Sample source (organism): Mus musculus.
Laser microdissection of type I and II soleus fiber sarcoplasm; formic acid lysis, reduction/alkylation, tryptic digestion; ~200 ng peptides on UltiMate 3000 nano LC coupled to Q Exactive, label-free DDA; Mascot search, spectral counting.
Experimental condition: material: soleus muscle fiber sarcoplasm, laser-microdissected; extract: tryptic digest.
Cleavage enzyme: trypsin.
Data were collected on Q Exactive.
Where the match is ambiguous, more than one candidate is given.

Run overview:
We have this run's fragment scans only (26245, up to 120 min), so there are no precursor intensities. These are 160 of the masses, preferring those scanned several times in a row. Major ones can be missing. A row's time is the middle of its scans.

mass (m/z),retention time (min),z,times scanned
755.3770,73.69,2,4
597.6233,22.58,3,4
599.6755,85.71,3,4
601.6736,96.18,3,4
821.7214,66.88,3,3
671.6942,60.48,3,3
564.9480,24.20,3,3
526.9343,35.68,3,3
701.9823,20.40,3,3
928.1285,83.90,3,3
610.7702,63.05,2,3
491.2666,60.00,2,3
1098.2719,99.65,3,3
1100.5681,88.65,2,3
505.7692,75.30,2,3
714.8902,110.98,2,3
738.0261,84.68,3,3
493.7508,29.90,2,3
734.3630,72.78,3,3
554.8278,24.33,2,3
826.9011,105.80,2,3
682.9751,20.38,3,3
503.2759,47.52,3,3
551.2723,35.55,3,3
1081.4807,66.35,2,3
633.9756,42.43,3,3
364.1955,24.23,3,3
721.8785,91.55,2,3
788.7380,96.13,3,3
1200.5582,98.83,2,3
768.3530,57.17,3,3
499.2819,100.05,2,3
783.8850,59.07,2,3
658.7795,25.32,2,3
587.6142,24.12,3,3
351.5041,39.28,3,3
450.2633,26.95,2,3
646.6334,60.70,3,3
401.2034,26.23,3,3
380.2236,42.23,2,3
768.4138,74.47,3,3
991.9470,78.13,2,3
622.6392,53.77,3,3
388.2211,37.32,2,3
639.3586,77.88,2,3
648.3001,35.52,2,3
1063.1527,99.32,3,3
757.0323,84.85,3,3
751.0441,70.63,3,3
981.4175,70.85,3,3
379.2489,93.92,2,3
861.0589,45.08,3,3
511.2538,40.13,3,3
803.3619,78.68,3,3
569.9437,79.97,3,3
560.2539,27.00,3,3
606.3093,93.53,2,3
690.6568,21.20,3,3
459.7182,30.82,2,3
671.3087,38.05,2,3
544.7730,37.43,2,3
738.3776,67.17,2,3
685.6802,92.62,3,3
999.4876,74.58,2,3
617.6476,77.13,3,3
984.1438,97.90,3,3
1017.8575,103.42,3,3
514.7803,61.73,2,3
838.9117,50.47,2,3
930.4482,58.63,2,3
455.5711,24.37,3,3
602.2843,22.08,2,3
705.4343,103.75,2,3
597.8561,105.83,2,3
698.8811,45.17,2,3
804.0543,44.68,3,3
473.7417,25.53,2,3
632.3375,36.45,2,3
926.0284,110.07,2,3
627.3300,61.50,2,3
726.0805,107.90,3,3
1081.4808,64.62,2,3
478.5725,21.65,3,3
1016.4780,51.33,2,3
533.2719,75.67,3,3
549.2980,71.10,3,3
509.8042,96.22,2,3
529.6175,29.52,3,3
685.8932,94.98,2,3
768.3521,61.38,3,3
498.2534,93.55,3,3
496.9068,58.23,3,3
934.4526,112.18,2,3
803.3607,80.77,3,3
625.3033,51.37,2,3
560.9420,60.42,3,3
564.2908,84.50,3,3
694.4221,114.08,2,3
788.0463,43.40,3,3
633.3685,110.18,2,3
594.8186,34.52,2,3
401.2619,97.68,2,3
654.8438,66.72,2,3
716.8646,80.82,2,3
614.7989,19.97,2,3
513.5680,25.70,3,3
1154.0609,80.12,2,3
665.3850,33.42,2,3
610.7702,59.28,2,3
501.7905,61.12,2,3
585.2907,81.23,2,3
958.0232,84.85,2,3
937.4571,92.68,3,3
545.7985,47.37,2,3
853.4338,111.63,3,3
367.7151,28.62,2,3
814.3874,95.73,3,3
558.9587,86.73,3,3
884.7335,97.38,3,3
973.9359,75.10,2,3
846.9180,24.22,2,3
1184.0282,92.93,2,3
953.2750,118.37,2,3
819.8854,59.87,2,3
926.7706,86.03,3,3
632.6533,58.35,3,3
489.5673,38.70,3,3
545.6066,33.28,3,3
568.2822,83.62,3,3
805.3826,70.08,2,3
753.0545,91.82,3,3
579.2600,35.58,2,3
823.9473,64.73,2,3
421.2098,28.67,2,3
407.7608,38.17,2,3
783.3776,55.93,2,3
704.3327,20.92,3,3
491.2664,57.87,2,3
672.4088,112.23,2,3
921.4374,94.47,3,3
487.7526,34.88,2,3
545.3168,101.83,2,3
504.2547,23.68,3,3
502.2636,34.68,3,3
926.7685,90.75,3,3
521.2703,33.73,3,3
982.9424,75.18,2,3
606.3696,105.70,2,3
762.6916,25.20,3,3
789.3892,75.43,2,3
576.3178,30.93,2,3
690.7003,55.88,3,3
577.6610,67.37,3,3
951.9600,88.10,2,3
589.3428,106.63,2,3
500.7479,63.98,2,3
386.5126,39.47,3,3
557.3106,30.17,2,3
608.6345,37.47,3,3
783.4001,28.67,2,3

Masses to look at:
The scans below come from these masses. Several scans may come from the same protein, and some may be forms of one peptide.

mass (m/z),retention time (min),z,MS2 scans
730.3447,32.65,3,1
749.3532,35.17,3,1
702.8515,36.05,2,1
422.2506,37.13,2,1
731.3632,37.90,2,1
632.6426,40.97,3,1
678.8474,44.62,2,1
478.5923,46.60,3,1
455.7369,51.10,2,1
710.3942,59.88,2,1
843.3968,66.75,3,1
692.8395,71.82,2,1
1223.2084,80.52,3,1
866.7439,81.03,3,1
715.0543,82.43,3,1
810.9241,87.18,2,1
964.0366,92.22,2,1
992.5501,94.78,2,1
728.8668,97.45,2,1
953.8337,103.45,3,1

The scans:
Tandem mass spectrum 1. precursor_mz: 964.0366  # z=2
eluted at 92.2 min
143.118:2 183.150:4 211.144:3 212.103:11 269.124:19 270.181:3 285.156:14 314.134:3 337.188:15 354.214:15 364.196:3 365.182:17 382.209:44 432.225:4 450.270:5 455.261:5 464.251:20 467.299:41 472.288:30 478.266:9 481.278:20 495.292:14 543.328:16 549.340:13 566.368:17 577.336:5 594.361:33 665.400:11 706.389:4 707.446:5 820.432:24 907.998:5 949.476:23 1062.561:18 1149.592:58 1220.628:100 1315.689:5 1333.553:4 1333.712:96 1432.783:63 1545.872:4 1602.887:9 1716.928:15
Ranked matches: {"LPNGLVIASLENYAPLSR": "high, 99%"}
From: Cytochrome b-c1 complex subunit 2, mitochondrial (Uqcrc2, Q9DB77)
Annotation: 183.150 (a2); 211.144 (b2); 212.103 (internal PN); 269.124 (internal PNG); 270.181 (internal GLV); 285.156 (internal NGL); 354.214 (a4); 364.196 (b4-H2O); 365.182 (b4-NH3); 382.209 (b4); 455.261 (y4-NH3); 467.299 (a5); 472.288 (y4); 478.266 (b5-NH3); 481.278 (internal PNGLV); 495.292 (b5); 543.328 (y5); 566.368 (a6); 577.336 (b6-NH3); 594.361 (b6); 706.389 (y6); 707.446 (b7); 820.432 (y7); 949.476 (y8); 1062.561 (y9); 1149.592 (y10); 1220.628 (y11); 1333.712 (y12); 1432.783 (y13); 1545.872 (y14); 1602.887 (y15); 1716.928 (y16)

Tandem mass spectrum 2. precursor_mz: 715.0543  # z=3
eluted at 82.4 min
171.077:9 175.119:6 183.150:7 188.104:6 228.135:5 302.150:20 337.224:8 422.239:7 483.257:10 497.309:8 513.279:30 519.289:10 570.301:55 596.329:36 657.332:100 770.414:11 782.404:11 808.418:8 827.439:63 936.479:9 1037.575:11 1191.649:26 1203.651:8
Ranked matches: {"GLP(+15.99)GIAGALGEPGPLGISGPP(+15.99)GAR": "very low, 35%", "anything else": "medium, 65%"}
From: Collagen alpha-2(I) chain (Col1a2, Q01149), if the peptide is right
Annotation: 171.077 (internal P(+15.99)G); 175.119 (y1); 422.239 (internal PGPLG); 483.257 (internal P(+15.99)GIAGA); 513.279 (y5); 519.289 (y11 2+); 570.301 (y6); 596.329 (y13 2+); 657.332 (y7); 770.414 (y8); 827.439 (y9); 1037.575 (y11); 1191.649 (y13)

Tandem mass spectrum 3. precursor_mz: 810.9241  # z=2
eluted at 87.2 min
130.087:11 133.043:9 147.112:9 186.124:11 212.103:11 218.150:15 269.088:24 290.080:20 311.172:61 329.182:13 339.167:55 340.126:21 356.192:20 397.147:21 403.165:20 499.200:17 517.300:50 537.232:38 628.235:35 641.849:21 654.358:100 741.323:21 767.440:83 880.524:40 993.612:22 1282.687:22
Ranked matches: {"(-17.03)-QGAVC(+57.02)ELLIHGLEAK": "high, 99%"}
From: Obscurin (Obscn, A2AAJ9)
Annotation: 130.087 (y1-NH3); 133.043 (imm(C(cam))); 147.112 (y1); 212.103 (a3); 218.150 (y2); 290.080 (internal C(+57.02)E); 311.172 (a4); 329.182 (y3-H2O); 339.167 (b4); 403.165 (internal C(+57.02)EL); 499.200 (b5); 517.300 (y5); 628.235 (b6); 641.849 (y11 2+); 654.358 (y6); 741.323 (b7); 767.440 (y7); 880.524 (y8); 993.612 (y9); 1282.687 (y11)

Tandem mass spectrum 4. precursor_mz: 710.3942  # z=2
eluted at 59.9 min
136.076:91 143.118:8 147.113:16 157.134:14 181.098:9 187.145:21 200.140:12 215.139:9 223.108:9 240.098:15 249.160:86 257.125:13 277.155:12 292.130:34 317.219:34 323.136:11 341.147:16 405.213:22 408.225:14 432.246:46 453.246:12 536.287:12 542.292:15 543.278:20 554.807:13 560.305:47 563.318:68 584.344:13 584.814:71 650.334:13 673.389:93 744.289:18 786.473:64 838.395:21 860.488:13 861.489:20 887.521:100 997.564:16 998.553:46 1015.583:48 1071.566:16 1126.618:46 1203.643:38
Ranked matches: {"LYQQTLLQDGLK": "high, 99%"}
From: Kelch-like protein 40 (Klhl40, Q9D783)
Annotation: 136.076 (imm(Y)); 147.113 (y1); 187.145 (internal TL-CO); 215.139 (internal TL); 249.160 (a2); 257.125 (internal QQ); 277.155 (b2); 292.130 (internal YQ); 317.219 (y3); 405.213 (b3); 432.246 (y4); 542.292 (y5-H2O); 543.278 (y5-NH3); 560.305 (y5); 563.318 (y10-H2O 2+); 673.389 (y6); 786.473 (y7); 860.488 (b7); 887.521 (y8); 997.564 (y9-H2O); 998.553 (y9-NH3); 1015.583 (y9); 1126.618 (y10-NH3)

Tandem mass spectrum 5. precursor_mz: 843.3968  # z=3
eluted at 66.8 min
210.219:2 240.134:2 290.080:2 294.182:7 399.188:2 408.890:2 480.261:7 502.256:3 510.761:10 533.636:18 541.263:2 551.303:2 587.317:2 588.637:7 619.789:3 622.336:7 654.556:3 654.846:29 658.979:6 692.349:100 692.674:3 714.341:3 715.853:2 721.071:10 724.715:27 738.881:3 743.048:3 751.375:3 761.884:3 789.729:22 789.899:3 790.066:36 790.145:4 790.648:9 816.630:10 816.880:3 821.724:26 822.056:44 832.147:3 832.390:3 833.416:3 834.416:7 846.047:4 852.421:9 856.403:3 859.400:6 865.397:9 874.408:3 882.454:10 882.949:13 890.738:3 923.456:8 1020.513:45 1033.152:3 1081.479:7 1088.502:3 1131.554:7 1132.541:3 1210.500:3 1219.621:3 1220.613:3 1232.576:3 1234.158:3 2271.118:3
Ranked matches: {"EKESATFQC(+57.02)EVAQPATEAAWFK": "high, 99%"}
From: Obscurin (Obscn, A2AAJ9)
Annotation: 240.134 (b2-H2O); 294.182 (y2); 399.188 (internal PATE); 480.261 (y3); 502.256 (y9-NH3 2+); 510.761 (y9 2+); 541.263 (internal PATEAA); 551.303 (y4); 622.336 (y5); 715.853 (y13-NH3 2+); 751.375 (y6); 834.416 (y7-H2O); 852.421 (y7); 859.400 (y15-H2O 2+); 923.456 (y8); 1020.513 (y9); 1081.479 (b9); 1131.554 (y10-NH3); 1210.500 (b10); 1219.621 (y11)

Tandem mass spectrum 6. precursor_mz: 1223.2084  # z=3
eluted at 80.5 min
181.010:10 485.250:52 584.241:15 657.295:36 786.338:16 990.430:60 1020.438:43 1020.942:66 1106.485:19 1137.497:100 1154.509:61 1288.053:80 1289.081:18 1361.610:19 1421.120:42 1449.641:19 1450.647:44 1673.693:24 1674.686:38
Ranked matches: {"GSQGSQGPAGPP(+15.99)GPP(+15.99)GPP(+15.99)GPP(+15.99)GVSGGGYDFGFEGDFYR": "very low, 25%", "anything else": "medium, 75%"}
From: Collagen alpha-2(I) chain (Col1a2, Q01149), if the peptide is right
Annotation: 485.250 (y3); 584.241 (b7-H2O); 657.295 (y5); 786.338 (y6); 990.430 (y8); 1020.438 (y19 2+); 1020.942 (y19 2+ isotope); 1137.497 (y9); 1361.610 (b16); 1421.120 (y28 2+); 1449.641 (y29 2+); 1673.693 (y15); 1674.686 (y15 isotope)

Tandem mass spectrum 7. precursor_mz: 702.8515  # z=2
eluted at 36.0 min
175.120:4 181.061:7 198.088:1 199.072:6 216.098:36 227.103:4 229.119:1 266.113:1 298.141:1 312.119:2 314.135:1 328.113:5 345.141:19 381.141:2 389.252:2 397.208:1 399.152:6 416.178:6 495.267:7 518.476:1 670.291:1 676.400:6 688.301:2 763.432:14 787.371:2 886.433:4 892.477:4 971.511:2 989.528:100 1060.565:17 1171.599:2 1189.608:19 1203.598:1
Ranked matches: {"SQEAPESSTVTLR": "high, 99%"}
From: Obscurin (Obscn, A2AAJ9)
Annotation: 175.120 (y1); 198.088 (b2-H2O); 199.072 (b2-NH3); 216.098 (b2); 227.103 (internal PE); 298.141 (internal EAP); 314.135 (internal PES); 328.113 (b3-NH3); 345.141 (b3); 389.252 (y3); 399.152 (b4-NH3); 416.178 (b4); 495.267 (y9 2+); 676.400 (y6); 763.432 (y7); 892.477 (y8); 971.511 (y9-H2O); 989.528 (y9); 1060.565 (y10); 1171.599 (y11-H2O); 1189.608 (y11)

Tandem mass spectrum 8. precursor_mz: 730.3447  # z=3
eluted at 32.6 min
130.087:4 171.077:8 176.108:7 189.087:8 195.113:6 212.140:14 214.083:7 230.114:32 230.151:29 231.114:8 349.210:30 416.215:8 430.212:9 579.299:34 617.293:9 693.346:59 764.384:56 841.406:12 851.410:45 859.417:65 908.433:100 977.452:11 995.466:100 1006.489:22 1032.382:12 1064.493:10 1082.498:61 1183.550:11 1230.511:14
Ranked matches: {"TKSENGLEFTSSGSANTETTK": "high, 99%"}
From: Non-selective voltage-gated ion channel VDAC1 (Vdac1, Q60932)
Annotation: 130.087 (y1-NH3); 171.077 (internal TS-H2O); 189.087 (internal TS); 212.140 (b2-H2O); 230.151 (b2); 231.114 (y4-NH3 2+); 349.210 (y3); 430.212 (b8 2+); 579.299 (y5); 617.293 (b6); 693.346 (y6); 764.384 (y7); 841.406 (b8-H2O); 851.410 (y8); 859.417 (b8); 908.433 (y9); 977.452 (y10-H2O); 995.466 (y10); 1006.489 (b9); 1064.493 (y11-H2O); 1082.498 (y11); 1183.550 (y12)

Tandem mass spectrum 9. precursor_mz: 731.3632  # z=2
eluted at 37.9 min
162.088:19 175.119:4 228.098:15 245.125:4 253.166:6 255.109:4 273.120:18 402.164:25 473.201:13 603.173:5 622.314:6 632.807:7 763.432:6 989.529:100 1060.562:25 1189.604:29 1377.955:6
Ranked matches: {"(+57.02)-SQEAPESSTVTLR": "low, 40%", "anything else": "low, 60%"}
From: Obscurin (Obscn, A2AAJ9), if the peptide is right
Annotation: 175.119 (y1); 245.125 (a2); 255.109 (b2-H2O); 273.120 (b2); 402.164 (b3); 473.201 (b4); 763.432 (y7); 989.529 (y9); 1060.562 (y10); 1189.604 (y11)

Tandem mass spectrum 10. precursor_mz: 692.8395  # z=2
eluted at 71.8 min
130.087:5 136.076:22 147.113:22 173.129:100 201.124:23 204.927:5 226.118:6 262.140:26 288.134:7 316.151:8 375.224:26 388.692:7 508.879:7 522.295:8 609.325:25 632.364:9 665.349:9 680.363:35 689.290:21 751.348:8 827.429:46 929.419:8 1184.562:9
Ranked matches: unknown

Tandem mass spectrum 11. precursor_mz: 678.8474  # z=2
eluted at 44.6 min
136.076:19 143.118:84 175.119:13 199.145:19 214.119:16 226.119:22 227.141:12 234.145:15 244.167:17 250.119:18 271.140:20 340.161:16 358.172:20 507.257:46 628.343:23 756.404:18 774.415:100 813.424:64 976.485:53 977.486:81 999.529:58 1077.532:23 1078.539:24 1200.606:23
Ranked matches: {"(+57.02)-VGGSPQPAVSWSK": "fairly high, 85%", "anything else": "very low, 15%"}
From: Obscurin (Obscn, A2AAJ9)
Annotation: 214.119 (b2); 226.119 (internal PQ); 234.145 (y2); 271.140 (b3); 340.161 (b4-H2O); 358.172 (b4); 507.257 (y4); 756.404 (y7-H2O); 774.415 (y7); 999.529 (y9); 1200.606 (y12)

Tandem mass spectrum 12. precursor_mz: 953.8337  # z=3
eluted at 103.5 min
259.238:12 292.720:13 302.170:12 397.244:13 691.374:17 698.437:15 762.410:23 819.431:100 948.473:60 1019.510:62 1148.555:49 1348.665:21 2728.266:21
Ranked matches: {"SLTILGLTLEDAGQVTVEAEGASSSAALR": "fairly high, 90%"}
From: Obscurin (Obscn, A2AAJ9)
Annotation: 302.170 (b3); 397.244 (b4-H2O); 691.374 (y7); 698.437 (b7); 762.410 (y8); 819.431 (y9); 948.473 (y10); 1019.510 (y11); 1148.555 (y12); 1348.665 (y14)

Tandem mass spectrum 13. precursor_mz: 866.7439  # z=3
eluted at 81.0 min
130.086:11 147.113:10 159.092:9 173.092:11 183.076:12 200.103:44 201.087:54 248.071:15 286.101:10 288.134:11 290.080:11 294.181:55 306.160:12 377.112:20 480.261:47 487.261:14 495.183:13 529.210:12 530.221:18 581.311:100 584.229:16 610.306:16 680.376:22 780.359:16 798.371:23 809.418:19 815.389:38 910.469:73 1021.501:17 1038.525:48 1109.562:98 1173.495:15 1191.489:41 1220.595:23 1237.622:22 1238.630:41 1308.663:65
Ranked matches: {"AEAGNSATLSC(+57.02)EVAQAQTEVTWFK": "high, 99%"}
From: Obscurin (Obscn, A2AAJ9)
Annotation: 130.086 (y1-NH3); 147.113 (y1); 159.092 (imm(W)); 173.092 (a2); 183.076 (b2-H2O); 200.103 (internal AQ); 201.087 (b2); 248.071 (internal SC(+57.02)); 288.134 (internal TW); 290.080 (internal C(+57.02)E); 294.181 (y2); 377.112 (internal SC(+57.02)E); 480.261 (y3); 530.221 (b6); 581.311 (y4); 584.229 (b7-NH3); 610.306 (y10-H2O 2+); 680.376 (y5); 798.371 (b9-NH3); 809.418 (y6); 815.389 (b9); 910.469 (y7); 1021.501 (y8-NH3); 1038.525 (y8); 1109.562 (y9); 1191.489 (b12); 1220.595 (y10-NH3); 1237.622 (y10); 1308.663 (y11)

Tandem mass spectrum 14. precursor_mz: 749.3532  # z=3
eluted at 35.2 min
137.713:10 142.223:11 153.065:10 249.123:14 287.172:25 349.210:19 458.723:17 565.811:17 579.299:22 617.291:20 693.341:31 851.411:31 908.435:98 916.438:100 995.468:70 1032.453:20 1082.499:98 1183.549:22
Ranked matches: {"(+57.02)-TKSENGLEFTSSGSANTETTK": "low, 50%", "TK(+57.02)SENGLEFTSSGSANTETTK": "very low, 15%", "anything else": "very low, 35%"}
Same sequence; the site is what is uncertain.
From: Non-selective voltage-gated ion channel VDAC1 (Vdac1, Q60932), if the peptide is right
Annotation for the first candidate: 249.123 (internal FT); 287.172 (b2); 349.210 (y3); 458.723 (b8 2+); 579.299 (y5); 617.291 (b5); 693.341 (y6); 851.411 (y8); 908.435 (y9); 916.438 (b8); 995.468 (y10); 1082.499 (y11); 1183.549 (y12)

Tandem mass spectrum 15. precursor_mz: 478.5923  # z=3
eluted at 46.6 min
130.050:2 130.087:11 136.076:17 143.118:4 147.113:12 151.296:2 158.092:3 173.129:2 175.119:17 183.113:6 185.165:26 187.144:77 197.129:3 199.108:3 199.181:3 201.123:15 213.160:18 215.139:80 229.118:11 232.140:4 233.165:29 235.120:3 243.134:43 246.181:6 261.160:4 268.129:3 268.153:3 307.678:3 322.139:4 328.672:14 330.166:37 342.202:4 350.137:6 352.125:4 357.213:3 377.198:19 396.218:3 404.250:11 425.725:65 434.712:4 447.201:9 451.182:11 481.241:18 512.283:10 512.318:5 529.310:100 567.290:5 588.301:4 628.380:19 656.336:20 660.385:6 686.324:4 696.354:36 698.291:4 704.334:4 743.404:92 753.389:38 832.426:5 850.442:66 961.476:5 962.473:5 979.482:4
Ranked matches: {"LEVLEPPHDASVK": "high, 99%"}
From: Obscurin (Obscn, A2AAJ9)
Annotation: 130.087 (y1-NH3); 147.113 (y1); 185.165 (internal VL-CO); 201.123 (internal EV-CO); 213.160 (internal VL); 215.139 (a2); 229.118 (internal EV); 235.120 (internal PH); 243.134 (b2); 246.181 (y2); 328.672 (y6 2+); 342.202 (b3); 377.198 (y7 2+); 404.250 (y4); 425.725 (y8 2+); 447.201 (internal PPHD); 481.241 (y9-H2O 2+); 656.336 (y6); 753.389 (y7); 832.426 (y8-H2O); 850.442 (y8); 961.476 (y9-H2O); 962.473 (y9-H2O isotope); 979.482 (y9)

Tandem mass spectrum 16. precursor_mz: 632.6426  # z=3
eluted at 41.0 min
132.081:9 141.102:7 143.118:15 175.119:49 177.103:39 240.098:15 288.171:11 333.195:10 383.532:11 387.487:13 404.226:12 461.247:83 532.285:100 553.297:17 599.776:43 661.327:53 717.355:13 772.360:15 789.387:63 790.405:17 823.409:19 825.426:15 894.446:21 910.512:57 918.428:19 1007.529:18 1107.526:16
Ranked matches: {"(+57.02)-FKTDLQSTEQEAGGTAR": "low, 55%", "FK(+57.02)TDLQSTEQEAGGTAR": "very low, 10%", "anything else": "very low, 35%"}
Same sequence; the site is what is uncertain.
From: Obscurin (Obscn, A2AAJ9), if the peptide is right
Annotation for the first candidate: 175.119 (y1); 177.103 (a1); 333.195 (b2); 404.226 (y4); 461.247 (y5); 532.285 (y6); 661.327 (y7); 772.360 (y8-NH3); 789.387 (y8); 790.405 (b6); 918.428 (y9); 1107.526 (b9)

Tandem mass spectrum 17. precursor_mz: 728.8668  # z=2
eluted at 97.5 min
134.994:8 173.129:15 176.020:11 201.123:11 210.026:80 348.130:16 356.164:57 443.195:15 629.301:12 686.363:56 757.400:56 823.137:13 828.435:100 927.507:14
Ranked matches: {"C(+39.99)VLSSVAAPVEWR": "medium, 70%", "anything else": "very low, 30%"}
From: Obscurin (Obscn, A2AAJ9), if the peptide is right
Annotation: 173.129 (internal LS-CO); 201.123 (internal LS); 356.164 (b3); 443.195 (b4); 629.301 (b6); 686.363 (y5); 757.400 (y6); 828.435 (y7); 927.507 (y8)

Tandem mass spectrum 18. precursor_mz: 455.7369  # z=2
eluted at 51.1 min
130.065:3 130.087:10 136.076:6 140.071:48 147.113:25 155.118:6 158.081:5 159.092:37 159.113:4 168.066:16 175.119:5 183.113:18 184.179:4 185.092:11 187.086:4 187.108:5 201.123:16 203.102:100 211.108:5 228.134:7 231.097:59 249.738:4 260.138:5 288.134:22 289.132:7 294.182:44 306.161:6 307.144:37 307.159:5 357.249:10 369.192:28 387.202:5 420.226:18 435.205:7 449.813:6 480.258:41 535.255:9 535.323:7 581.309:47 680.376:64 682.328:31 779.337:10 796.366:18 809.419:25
Compared with scan 13, the neutral mass is about 1687.75 Da lighter. The peaks in common include that scan's y1, y2, y3, y4, y5 and y6.
Ranked matches: {"TEVTWFK": "high, 99%"}
From: Obscurin (Obscn, A2AAJ9)
Annotation: 130.087 (y1-NH3); 147.113 (y1); 159.092 (imm(W)); 183.113 (internal VT-H2O); 201.123 (internal VT); 203.102 (a2); 231.097 (b2); 260.138 (internal TW-CO); 288.134 (internal TW); 294.182 (y2); 369.192 (internal VTW-H2O); 387.202 (internal VTW); 435.205 (internal TWF); 480.258 (y3); 581.309 (y4); 680.376 (y5); 809.419 (y6)

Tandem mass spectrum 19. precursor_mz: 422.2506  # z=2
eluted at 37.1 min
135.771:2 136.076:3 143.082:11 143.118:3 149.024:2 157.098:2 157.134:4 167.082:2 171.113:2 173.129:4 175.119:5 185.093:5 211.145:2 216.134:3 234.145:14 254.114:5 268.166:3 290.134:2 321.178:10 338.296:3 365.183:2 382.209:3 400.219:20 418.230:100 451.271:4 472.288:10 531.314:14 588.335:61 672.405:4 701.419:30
Ranked matches: {"AALGLPSSK": "high, 99%"}
From: Obscurin (Obscn, A2AAJ9)
Annotation: 143.082 (b2); 143.118 (internal LG-CO); 157.098 (internal PS-CO); 167.082 (internal PS-H2O); 171.113 (internal LG); 185.093 (internal PS); 211.145 (internal LP); 216.134 (y2-H2O); 234.145 (y2); 268.166 (internal GLP); 321.178 (y3); 400.219 (y4-H2O); 418.230 (y4); 531.314 (y5); 588.335 (y6); 701.419 (y7)

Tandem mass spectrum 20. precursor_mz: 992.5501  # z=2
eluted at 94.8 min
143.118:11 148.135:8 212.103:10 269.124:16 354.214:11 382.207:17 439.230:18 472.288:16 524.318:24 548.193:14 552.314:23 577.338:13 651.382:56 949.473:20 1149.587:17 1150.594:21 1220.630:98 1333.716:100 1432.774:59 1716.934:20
Relative to scan 1, the neutral mass is about 57.03 Da heavier. The peaks in common include scan 1's y4, y8, y10, y11, y12, y13 and y16. Shifted by that mass: that scan's b4 to 439.230, b5 to 552.314, b6 to 651.382.
Ranked matches: {"(+57.02)-LPNGLVIASLENYAPLSR": "medium, 75%", "anything else": "very low, 25%"}
From: Cytochrome b-c1 complex subunit 2, mitochondrial (Uqcrc2, Q9DB77), if the peptide is right
Annotation: 143.118 (a1); 212.103 (internal PN); 269.124 (internal PNG); 354.214 (a3); 382.207 (b3); 439.230 (b4); 472.288 (y4); 524.318 (a5); 552.314 (b5); 651.382 (b6); 949.473 (y8); 1149.587 (y10); 1150.594 (y10 isotope); 1220.630 (y11); 1333.716 (y12); 1432.774 (y13); 1716.934 (y16)

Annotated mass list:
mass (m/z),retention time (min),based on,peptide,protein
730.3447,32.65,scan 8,TKSENGLEFTSSGSANTETTK,Vdac1
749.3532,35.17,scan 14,(+57.02)-TKSENGLEFTSSGSANTETTK (only a guess),"Vdac1, if the peptide is right"
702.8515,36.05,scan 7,SQEAPESSTVTLR,Obscn
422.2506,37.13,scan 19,AALGLPSSK,Obscn
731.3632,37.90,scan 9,(+57.02)-SQEAPESSTVTLR (only a guess),"Obscn, if the peptide is right"
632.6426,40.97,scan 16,(+57.02)-FKTDLQSTEQEAGGTAR (uncertain),"Obscn, if the peptide is right"
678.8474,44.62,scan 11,(+57.02)-VGGSPQPAVSWSK,Obscn
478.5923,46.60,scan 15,LEVLEPPHDASVK,Obscn
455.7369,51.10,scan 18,TEVTWFK,Obscn
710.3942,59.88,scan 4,LYQQTLLQDGLK,Klhl40
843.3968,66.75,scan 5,EKESATFQC(+57.02)EVAQPATEAAWFK,Obscn
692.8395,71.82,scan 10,unlabelled,-
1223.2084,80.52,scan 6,GSQGSQGPAGPP(+15.99)GPP(+15.99)GPP(+15.99)GPP(+15.99)GVSGGGYDFGFEGDFYR (only a guess),"Col1a2, if the peptide is right"
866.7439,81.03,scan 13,AEAGNSATLSC(+57.02)EVAQAQTEVTWFK,Obscn
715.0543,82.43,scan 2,GLP(+15.99)GIAGALGEPGPLGISGPP(+15.99)GAR (only a guess),"Col1a2, if the peptide is right"
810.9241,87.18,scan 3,(-17.03)-QGAVC(+57.02)ELLIHGLEAK,Obscn
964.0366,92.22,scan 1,LPNGLVIASLENYAPLSR,Uqcrc2
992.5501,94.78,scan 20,(+57.02)-LPNGLVIASLENYAPLSR (uncertain),"Uqcrc2, if the peptide is right"
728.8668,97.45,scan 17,C(+39.99)VLSSVAAPVEWR (uncertain),"Obscn, if the peptide is right"
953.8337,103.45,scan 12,SLTILGLTLEDAGQVTVEAEGASSSAALR,Obscn

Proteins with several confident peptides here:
- Scans 3, 5, 7, 11, 12, 13, 15, 18 and 19: 9 peptides of Obscurin (Obscn, A2AAJ9). These scans cover residues 132-144, 344-365, 697-705, 892-898, 1243-1266, 2387-2415, 4755-4767, 5065-5079 and 5378-5390 of its 8886 residues. Scans 9, 16 and 17 may belong here too.